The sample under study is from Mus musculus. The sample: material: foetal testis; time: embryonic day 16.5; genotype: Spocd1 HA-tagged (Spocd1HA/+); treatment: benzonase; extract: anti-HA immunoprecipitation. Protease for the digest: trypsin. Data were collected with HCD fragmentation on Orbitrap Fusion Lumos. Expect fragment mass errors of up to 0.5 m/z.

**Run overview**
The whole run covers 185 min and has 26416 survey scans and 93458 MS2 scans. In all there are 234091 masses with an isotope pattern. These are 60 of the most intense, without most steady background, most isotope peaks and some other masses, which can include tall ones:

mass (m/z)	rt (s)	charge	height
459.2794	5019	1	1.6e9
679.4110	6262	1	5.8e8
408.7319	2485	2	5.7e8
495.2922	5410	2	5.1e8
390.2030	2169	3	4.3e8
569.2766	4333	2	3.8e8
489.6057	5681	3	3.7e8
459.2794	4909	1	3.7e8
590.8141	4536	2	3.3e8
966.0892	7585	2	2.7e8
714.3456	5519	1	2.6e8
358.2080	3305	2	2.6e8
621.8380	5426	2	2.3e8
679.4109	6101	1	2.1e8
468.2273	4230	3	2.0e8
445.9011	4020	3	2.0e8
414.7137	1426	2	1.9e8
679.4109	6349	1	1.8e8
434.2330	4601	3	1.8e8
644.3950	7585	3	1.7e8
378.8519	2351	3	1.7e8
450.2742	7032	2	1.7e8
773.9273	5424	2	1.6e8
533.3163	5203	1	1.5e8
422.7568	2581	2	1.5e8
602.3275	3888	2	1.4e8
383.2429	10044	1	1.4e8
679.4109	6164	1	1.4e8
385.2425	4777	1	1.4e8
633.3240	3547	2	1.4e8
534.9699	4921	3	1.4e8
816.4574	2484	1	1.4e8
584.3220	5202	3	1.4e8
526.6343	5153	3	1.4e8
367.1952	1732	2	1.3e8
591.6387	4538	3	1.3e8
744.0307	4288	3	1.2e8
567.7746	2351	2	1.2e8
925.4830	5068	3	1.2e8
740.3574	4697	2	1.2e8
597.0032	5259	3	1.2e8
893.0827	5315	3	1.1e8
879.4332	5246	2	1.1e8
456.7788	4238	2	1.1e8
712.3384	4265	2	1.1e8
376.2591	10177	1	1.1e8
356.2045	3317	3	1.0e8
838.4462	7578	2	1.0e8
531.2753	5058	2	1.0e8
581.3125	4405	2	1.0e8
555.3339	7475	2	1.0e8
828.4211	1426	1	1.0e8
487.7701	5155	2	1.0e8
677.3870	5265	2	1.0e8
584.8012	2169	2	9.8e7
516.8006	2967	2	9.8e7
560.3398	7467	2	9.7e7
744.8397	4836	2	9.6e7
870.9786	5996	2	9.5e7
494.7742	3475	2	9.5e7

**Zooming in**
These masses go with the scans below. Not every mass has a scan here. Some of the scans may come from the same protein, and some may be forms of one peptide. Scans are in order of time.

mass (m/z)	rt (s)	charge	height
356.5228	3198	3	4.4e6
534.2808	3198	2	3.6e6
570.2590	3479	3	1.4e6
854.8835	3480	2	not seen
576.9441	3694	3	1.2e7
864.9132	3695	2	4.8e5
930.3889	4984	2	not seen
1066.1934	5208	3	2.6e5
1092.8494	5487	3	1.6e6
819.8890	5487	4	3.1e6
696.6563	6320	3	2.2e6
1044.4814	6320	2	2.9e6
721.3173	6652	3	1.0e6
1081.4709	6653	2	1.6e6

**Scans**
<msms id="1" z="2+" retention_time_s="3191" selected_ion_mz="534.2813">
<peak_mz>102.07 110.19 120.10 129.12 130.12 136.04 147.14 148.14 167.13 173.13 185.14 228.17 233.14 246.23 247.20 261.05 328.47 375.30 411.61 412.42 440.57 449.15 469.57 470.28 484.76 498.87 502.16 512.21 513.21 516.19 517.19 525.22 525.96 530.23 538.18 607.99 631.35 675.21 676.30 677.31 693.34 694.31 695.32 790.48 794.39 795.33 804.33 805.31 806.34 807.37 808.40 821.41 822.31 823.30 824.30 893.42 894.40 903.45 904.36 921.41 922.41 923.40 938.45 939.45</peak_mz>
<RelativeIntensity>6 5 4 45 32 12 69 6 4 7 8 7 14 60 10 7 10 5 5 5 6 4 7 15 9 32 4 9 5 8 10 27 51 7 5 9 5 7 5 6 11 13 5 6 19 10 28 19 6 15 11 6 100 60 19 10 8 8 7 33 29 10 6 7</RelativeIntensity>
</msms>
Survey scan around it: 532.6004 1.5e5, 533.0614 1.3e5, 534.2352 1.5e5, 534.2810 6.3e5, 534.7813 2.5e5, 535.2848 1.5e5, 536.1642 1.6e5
First choice: EMIRYEVK 99%
Fragment matches:
102.07 → a(1)
129.12 → y(1)-H2O
136.04 → Imm-Y
147.14 → y(1)
228.17 → y(2)-H2O
233.14 → a(2)
246.23 → y(2)
261.05 → b(2)
375.30 → y(3)
512.21 → b(4)-H2O
525.22 → prec-H2O 2+
530.23 → b(4)
538.18 → y(4)
675.21 → b(5)-H2O
677.31 → y(5)-NH3
693.34 → b(5)
694.31 → y(5)
695.32 → y(5) 13C
790.48 → y(6)-NH3
794.39 → a(6)
804.33 → b(6)-H2O
807.37 → y(6)
822.31 → b(6)
823.30 → b(6) 13C
893.42 → a(7)
903.45 → b(7)-H2O
921.41 → b(7)
938.45 → y(7)

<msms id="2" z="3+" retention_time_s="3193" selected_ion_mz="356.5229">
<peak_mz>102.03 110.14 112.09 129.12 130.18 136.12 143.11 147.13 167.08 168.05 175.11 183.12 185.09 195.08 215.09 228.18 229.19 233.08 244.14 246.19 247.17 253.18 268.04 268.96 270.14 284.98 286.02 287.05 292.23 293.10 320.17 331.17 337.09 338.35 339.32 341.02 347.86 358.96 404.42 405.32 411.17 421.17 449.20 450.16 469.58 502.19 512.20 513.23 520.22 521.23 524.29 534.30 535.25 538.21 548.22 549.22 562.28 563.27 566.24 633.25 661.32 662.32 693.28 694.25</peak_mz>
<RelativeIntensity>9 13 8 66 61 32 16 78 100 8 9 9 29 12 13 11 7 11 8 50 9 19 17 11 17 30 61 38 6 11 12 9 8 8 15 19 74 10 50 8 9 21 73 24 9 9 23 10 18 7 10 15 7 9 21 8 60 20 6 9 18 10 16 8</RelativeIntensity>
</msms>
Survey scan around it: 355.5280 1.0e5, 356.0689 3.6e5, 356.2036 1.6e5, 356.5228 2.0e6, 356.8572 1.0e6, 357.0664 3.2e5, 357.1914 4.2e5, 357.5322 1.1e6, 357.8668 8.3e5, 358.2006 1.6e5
The same neutral mass as scan 1, in a different charge state and at about the same time. The peaks in common include scan 1's b(5), y(1), y(2) and y(4).
First choice: EMIRYEVK 99%
Fragment matches:
102.03 → a(1)
129.12 → y(1)-H2O
136.12 → Imm-Y
147.13 → y(1)
228.18 → y(2)-H2O
233.08 → a(2)
246.19 → y(2)
270.14 → y(4) 2+ or y(6) 3+
338.35 → b(5)-H2O 2+
347.86 → y(5) 2+
404.42 → y(6) 2+
538.21 → y(4)
693.28 → b(5)

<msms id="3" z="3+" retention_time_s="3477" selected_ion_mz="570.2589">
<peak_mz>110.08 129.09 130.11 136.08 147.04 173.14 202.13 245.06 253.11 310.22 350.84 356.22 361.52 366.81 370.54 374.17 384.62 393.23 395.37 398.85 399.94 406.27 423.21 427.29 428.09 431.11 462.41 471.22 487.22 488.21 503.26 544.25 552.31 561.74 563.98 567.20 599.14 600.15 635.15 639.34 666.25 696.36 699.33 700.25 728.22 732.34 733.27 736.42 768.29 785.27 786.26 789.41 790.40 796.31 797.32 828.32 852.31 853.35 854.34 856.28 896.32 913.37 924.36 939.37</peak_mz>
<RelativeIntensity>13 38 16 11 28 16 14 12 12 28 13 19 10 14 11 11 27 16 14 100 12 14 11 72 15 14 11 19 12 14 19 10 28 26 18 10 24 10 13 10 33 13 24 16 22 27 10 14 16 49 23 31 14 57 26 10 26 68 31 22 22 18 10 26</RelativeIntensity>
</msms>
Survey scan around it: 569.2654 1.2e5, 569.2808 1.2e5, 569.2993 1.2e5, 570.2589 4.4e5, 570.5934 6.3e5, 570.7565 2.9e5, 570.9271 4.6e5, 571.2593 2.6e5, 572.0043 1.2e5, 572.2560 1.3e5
First choice: AFHDQEGAGPM(+15.99)EIYK 99%
Fragment matches:
110.08 → Imm-H
129.09 → y(1)-H2O
136.08 → Imm-Y
147.04 → y(1)
310.22 → y(2)
393.23 → b(7) 2+
398.85 → y(6) 2+
423.21 → y(3)
427.29 → y(7) 2+
471.22 → b(4)
552.31 → y(4)
599.14 → b(5)
600.15 → b(5) 13C
699.33 → y(5)
728.22 → b(6)
785.27 → b(7)
786.26 → b(7) 13C
796.31 → y(6)
797.32 → y(6) 13C
853.35 → y(7)
854.34 → y(7) 13C
856.28 → b(8)
913.37 → b(9)
924.36 → y(8)

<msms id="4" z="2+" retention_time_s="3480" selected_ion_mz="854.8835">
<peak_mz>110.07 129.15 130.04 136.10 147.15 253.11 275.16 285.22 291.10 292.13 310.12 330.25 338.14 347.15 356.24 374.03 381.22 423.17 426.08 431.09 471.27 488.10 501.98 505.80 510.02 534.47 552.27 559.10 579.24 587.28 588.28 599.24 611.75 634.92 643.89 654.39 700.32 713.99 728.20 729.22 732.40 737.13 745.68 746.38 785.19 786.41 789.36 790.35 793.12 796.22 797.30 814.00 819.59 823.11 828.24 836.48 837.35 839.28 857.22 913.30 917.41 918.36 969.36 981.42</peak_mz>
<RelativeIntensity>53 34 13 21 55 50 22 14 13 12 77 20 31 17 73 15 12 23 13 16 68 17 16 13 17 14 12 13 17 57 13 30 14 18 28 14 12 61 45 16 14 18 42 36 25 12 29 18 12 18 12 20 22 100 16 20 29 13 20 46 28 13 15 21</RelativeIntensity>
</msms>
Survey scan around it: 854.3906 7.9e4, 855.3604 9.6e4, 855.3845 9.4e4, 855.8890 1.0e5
Same neutral mass as scan 3, in a different charge state and at about the same time. Recurring here: scan 3's b(6), b(7), b(9), y(1), y(2), y(3), y(4) and y(6).
First choice: AFHDQEGAGPM(+15.99)EIYK 99%
Fragment matches:
110.07 → Imm-H
129.15 → y(1)-H2O
136.10 → Imm-Y
147.15 → y(1)
310.12 → y(2)
338.14 → b(3)-H2O
356.24 → b(3)
423.17 → y(3)
471.27 → b(4)
552.27 → y(4)
599.24 → b(5)
700.32 → a(6) or b(13) 2+
728.20 → b(6)
729.22 → b(6) 13C
745.68 → y(13) 2+
785.19 → b(7)
796.22 → y(6)
839.28 → b(8)-NH3
913.30 → b(9)
981.42 → y(9)

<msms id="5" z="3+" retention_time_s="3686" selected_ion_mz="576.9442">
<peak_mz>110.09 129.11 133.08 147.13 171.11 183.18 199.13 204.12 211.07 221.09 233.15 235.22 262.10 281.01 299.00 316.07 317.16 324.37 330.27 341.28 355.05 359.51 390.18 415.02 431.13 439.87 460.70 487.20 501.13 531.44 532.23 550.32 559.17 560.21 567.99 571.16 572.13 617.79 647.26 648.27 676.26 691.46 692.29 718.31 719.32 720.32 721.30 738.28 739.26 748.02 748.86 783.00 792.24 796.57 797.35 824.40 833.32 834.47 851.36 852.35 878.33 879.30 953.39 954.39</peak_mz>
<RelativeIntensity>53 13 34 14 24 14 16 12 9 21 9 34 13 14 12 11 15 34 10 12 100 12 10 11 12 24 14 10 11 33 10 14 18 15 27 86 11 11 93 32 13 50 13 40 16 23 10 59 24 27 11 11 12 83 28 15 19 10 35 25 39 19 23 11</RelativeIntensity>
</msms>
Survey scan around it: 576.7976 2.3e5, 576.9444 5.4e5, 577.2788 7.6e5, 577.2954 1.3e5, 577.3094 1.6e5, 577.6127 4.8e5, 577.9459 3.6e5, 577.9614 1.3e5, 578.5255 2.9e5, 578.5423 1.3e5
First choice: HPLFEGGLC(+57.02)APC(+57.02)KDK 99%
Fragment matches:
110.09 → Imm-H
147.13 → y(1)
262.10 → y(2)
324.37 → y(5) 2+
341.28 → b(6) 2+
390.18 → y(3)
439.87 → y(7) 2+
531.44 → y(14) 3+
550.32 → y(4)
571.16 → prec-H2O 3+
617.79 → y(11) 2+
647.26 → y(5)
648.27 → y(5) 13C
691.46 → y(12) 2+
718.31 → y(6)
719.32 → y(6) 13C
720.32 → b(7)-H2O
721.30 → b(7)-H2O 13C
738.28 → b(7)
739.26 → b(7) 13C
748.02 → y(13) 2+
783.00 → b(14)-H2O 2+
796.57 → y(14) 2+
851.36 → b(8)
878.33 → y(7)
879.30 → y(7) 13C

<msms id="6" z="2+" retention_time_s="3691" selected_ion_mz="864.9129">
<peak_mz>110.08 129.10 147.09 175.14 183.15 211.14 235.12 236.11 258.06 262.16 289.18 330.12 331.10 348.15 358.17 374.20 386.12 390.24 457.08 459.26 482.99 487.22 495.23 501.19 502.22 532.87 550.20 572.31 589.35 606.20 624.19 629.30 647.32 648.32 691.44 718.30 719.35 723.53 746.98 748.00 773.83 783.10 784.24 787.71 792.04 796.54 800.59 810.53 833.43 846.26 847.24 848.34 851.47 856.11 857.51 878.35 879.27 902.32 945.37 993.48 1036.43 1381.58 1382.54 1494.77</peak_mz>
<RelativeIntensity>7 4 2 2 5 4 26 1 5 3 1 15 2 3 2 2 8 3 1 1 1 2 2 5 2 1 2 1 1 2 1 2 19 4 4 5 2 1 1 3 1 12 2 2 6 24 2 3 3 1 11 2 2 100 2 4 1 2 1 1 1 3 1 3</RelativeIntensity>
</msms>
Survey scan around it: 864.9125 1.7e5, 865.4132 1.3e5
Same neutral mass as scan 5, in a different charge state and at about the same time. Recurring here: scan 5's y(3), y(4), y(5), y(6), y(7), y(12) 2+, y(13) 2+ and y(14) 2+.
First choice: HPLFEGGLC(+57.02)APC(+57.02)KDK 99%
Fragment matches:
129.10 → y(1)-H2O
147.09 → y(1)
235.12 → b(2)
262.16 → y(2)
330.12 → b(3)-H2O
348.15 → b(3)
390.24 → y(3)
487.22 → y(8)-H2O 2+
550.20 → y(4)
629.30 → y(5)-H2O
647.32 → y(5)
648.32 → y(5) 13C
691.44 → y(12) 2+
718.30 → y(6)
719.35 → y(6) 13C
748.00 → y(13) 2+
783.10 → b(14)-H2O 2+
792.04 → b(14) 2+
796.54 → y(14) 2+
833.43 → b(8)-H2O
851.47 → b(8)
856.11 → prec-H2O 2+
878.35 → y(7)
879.27 → y(7) 13C
993.48 → b(9)-H2O
1381.58 → y(12)
1382.54 → y(12) 13C
1494.77 → y(13)

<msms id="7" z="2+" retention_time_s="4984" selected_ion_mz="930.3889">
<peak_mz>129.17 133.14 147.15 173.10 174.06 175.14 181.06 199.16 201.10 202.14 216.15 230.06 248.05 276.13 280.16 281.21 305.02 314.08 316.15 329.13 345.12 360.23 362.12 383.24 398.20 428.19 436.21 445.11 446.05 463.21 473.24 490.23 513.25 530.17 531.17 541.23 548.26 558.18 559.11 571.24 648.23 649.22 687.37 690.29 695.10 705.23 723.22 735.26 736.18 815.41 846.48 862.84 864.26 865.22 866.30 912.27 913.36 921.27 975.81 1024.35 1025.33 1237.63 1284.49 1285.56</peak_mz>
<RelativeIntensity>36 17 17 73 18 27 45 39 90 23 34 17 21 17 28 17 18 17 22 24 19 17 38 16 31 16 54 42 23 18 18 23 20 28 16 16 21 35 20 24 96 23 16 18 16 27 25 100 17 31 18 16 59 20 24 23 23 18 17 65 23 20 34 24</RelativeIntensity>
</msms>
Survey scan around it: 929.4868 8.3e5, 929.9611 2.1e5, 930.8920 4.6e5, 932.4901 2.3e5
First choice: C(+57.02)SGGTLFIC(+57.02)ESPDC(+57.02)TR 99%
Fragment matches:
133.14 → a(1)
175.14 → y(1)
230.06 → b(2)-H2O
248.05 → b(2)
276.13 → y(2)
305.02 → b(3)
362.12 → b(4)
436.21 → y(3)
445.11 → b(5)-H2O
463.21 → b(5)
548.26 → a(6)
558.18 → b(6)-H2O
648.23 → y(5)
649.22 → y(5) 13C
705.23 → b(7)-H2O
723.22 → b(7)
735.26 → y(6)
736.18 → y(6) 13C
864.26 → y(7)
865.22 → y(7) 13C
921.27 → prec-H2O 2+
1024.35 → y(8)
1025.33 → y(8) 13C
1284.49 → y(10)
1285.56 → y(10) 13C

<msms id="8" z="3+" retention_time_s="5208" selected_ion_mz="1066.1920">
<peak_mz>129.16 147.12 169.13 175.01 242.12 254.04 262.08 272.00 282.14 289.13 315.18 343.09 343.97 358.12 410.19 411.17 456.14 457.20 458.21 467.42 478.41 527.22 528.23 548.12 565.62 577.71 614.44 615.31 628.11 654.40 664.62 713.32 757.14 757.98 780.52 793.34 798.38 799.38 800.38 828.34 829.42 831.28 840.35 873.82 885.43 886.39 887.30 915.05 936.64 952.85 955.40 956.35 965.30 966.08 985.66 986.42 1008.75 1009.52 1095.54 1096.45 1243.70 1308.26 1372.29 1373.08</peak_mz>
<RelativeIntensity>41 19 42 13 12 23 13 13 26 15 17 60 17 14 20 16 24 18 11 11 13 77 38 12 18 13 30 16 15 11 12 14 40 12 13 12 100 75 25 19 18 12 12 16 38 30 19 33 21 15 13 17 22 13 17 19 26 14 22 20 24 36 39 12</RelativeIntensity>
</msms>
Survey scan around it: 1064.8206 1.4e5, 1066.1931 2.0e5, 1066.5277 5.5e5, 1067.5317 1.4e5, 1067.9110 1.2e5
First choice: SSPALKEDSVDVVLEDC(+57.02)KEPLSPSSPPTGR 99%
Fragment matches:
147.12 → a(2)
175.01 → b(2) or y(1)
254.04 → b(3)-H2O
272.00 → b(3)
315.18 → y(3)-H2O
343.09 → b(4)
456.14 → b(5)
527.22 → y(5)
713.32 → b(7)
757.14 → y(14) 2+
798.38 → y(8)
828.34 → b(8)
885.43 → y(9)
1095.54 → y(11)

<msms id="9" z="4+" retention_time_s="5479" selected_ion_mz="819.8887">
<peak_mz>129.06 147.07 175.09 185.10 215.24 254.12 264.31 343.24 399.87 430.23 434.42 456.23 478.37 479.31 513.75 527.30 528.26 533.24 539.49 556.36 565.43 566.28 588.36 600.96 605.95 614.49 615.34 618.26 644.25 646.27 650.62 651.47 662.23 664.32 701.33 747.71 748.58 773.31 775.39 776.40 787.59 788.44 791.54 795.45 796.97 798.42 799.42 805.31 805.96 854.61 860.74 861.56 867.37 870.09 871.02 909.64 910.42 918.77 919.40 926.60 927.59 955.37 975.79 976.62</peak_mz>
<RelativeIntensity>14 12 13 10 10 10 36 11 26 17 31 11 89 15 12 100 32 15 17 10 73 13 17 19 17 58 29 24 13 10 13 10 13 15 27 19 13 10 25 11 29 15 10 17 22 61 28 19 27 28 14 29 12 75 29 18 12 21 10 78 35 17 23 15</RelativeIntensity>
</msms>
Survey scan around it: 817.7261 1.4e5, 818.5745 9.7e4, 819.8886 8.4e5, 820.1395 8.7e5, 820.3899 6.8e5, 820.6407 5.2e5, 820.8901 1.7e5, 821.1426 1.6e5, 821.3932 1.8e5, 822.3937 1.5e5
Against scan 8, the neutral mass is about 79.97 Da heavier. Shared peaks include scan 8's b(4), b(5), y(5) and y(8). Moved by the same mass, divided by the ion's charge: that scan's y(14) 2+ to 796.97.
First choice: SSPALKEDSVDVVLEDC(+57.02)KEPLS(+79.97)PSSPPTGR 98%
Fragment matches:
147.07 → a(2)
175.09 → y(1) or b(2)
254.12 → b(3)-H2O
264.31 → y(5) 2+
343.24 → b(4)
399.87 → y(8) 2+
430.23 → y(4)
434.42 → y(9)-H3PO4 2+
456.23 → b(5)
527.30 → y(5)
528.26 → y(5) 13C
565.43 → b(11) 2+
614.49 → y(6)
615.34 → y(6) 13C
664.32 → b(13) 2+
701.33 → y(7)
795.45 → prec-H3PO4 4+
796.97 → y(14) 2+
798.42 → y(8)
799.42 → y(8) 13C
854.61 → y(15) 2+
867.37 → y(9)-H3PO4
870.09 → y(16)-H3PO4 2+
918.77 → y(16) 2+
926.60 → y(17)-H3PO4 2+

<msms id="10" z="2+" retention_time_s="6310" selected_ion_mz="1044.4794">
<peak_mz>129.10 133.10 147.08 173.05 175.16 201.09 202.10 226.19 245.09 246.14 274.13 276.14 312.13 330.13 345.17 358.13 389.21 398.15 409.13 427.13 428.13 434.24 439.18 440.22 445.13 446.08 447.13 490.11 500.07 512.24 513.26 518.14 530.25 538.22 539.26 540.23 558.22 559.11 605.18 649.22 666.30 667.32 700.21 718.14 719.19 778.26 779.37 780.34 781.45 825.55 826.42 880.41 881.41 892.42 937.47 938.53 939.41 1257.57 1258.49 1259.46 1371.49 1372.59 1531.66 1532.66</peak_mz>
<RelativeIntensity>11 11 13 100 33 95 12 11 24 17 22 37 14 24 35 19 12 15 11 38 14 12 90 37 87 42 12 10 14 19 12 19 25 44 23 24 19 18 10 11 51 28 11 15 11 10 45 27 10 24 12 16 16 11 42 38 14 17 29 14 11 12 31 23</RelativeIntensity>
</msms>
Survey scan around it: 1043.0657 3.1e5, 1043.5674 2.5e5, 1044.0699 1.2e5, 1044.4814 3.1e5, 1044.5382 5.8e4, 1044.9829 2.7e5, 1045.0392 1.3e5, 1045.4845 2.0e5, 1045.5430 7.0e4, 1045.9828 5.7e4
First choice: SIEDIC(+57.02)LC(+57.02)C(+57.02)GTLQVYTR 99%
Fragment matches:
173.05 → a(2)
175.16 → y(1)
201.09 → b(2)
276.14 → y(2)
312.13 → b(3)-H2O
330.13 → b(3)
427.13 → b(4)-H2O
428.13 → b(4)-H2O 13C
439.18 → y(3)
440.22 → y(3) 13C
445.13 → b(4)
530.25 → a(5)
538.22 → y(4)
540.23 → b(5)-H2O
558.22 → b(5)
649.22 → y(5)-NH3
666.30 → y(5)
667.32 → y(5) 13C
700.21 → b(6)-H2O
718.14 → b(6)
779.37 → y(6)
780.34 → y(6) 13C
880.41 → y(7)
937.47 → y(8)
1257.57 → y(10)

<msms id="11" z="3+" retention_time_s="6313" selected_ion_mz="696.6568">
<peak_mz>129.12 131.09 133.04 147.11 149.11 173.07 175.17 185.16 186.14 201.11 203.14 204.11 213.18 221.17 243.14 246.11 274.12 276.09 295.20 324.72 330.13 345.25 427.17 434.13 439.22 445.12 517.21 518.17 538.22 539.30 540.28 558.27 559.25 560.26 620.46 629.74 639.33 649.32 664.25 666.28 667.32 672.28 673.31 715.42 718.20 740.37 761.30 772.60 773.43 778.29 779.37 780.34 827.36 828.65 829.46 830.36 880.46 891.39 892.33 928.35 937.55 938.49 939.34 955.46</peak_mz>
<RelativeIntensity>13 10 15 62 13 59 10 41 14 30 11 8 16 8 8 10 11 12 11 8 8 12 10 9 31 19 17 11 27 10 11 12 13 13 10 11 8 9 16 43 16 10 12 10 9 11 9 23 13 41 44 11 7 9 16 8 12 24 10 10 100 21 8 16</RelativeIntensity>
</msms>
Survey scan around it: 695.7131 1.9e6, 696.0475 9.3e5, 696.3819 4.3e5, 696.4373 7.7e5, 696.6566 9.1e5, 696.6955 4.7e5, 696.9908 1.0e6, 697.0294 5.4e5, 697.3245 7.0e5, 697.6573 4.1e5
The same neutral mass as scan 10, in a different charge state and at about the same time. Recurring here: that scan's y(1), y(2), y(3), y(4), y(5), y(6), y(7) and y(8).
First choice: SIEDIC(+57.02)LC(+57.02)C(+57.02)GTLQVYTR 99%
Fragment matches:
173.07 → a(2)
175.17 → y(1)
201.11 → b(2)
276.09 → y(2)
330.13 → b(3)
427.17 → b(4)-H2O
439.22 → y(3)
445.12 → b(4)
538.22 → y(4)
539.30 → y(4) 13C
540.28 → b(5)-H2O or y(9)-H2O 2+
558.27 → b(5)
629.74 → y(10) 2+
649.32 → y(5)-NH3
666.28 → y(5)
667.32 → y(5) 13C
718.20 → b(6)
779.37 → y(6)
780.34 → y(6) 13C
880.46 → y(7)
937.55 → y(8)
938.49 → y(8) 13C

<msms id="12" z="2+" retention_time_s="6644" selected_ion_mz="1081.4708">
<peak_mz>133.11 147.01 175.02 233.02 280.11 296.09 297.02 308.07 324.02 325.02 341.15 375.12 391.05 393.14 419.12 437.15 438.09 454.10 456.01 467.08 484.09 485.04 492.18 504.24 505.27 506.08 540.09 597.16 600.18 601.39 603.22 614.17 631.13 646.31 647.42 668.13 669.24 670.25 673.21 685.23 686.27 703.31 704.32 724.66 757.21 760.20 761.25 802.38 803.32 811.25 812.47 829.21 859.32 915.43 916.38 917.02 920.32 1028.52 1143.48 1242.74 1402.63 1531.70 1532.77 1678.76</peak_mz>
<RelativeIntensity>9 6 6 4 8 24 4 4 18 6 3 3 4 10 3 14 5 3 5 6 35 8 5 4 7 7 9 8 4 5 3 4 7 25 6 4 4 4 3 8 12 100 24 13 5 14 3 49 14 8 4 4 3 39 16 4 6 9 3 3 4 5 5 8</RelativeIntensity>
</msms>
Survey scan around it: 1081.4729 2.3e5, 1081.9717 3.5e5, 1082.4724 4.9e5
First choice: C(+57.02)YC(+57.02)FEC(+57.02)VDILVGPGTSER 99%
Fragment matches:
133.11 → a(1)
175.02 → y(1)
296.09 → a(2)
324.02 → b(2)
391.05 → y(3)
456.01 → a(3)
467.08 → b(3)-NH3
484.09 → b(3)
485.04 → b(3) 13C
492.18 → y(4)
603.22 → a(4)
614.17 → b(4)-NH3
631.13 → b(4)
646.31 → y(6)
647.42 → y(6) 13C
685.23 → y(7)-H2O
686.27 → y(7)-NH3
703.31 → y(7)
704.32 → y(7) 13C
760.20 → b(5)
761.25 → b(5) 13C
802.38 → y(8)
803.32 → y(8) 13C
915.43 → y(9)
916.38 → y(9) 13C
920.32 → b(6)
1028.52 → y(10)
1143.48 → y(11)
1242.74 → y(12)
1402.63 → y(13)
1531.70 → y(14)
1532.77 → y(14) 13C
1678.76 → y(15)

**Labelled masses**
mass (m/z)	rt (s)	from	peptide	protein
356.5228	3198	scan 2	EMIRYEVK	Dnmt3l
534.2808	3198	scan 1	EMIRYEVK	Dnmt3l
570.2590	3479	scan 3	AFHDQEGAGPM(+15.99)EIYK	Dnmt3l
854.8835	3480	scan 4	AFHDQEGAGPM(+15.99)EIYK	Dnmt3l
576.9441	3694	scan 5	HPLFEGGLC(+57.02)APC(+57.02)KDK	Dnmt3l
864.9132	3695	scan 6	HPLFEGGLC(+57.02)APC(+57.02)KDK	Dnmt3l
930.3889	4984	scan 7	C(+57.02)SGGTLFIC(+57.02)ESPDC(+57.02)TR	Dnmt3l
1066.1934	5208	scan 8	SSPALKEDSVDVVLEDC(+57.02)KEPLSPSSPPTGR	Dnmt3l
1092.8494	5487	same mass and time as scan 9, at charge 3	SSPALKEDSVDVVLEDC(+57.02)KEPLS(+79.97)PSSPPTGR	Dnmt3l
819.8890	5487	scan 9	SSPALKEDSVDVVLEDC(+57.02)KEPLS(+79.97)PSSPPTGR	Dnmt3l
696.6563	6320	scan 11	SIEDIC(+57.02)LC(+57.02)C(+57.02)GTLQVYTR	Dnmt3l
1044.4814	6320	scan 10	SIEDIC(+57.02)LC(+57.02)C(+57.02)GTLQVYTR	Dnmt3l
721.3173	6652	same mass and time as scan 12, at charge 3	C(+57.02)YC(+57.02)FEC(+57.02)VDILVGPGTSER	Dnmt3l
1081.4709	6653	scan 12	C(+57.02)YC(+57.02)FEC(+57.02)VDILVGPGTSER	Dnmt3l

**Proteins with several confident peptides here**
- Scans 1, 2, 3, 4, 5, 6, 7, 8, 9, 10, 11 and 12: 7 peptides of DNA (cytosine-5)-methyltransferase 3-like (Dnmt3l, Q9CWR8). These scans cover residues 40-77, 82-113, 134-167 and 200-214 of its 421 residues.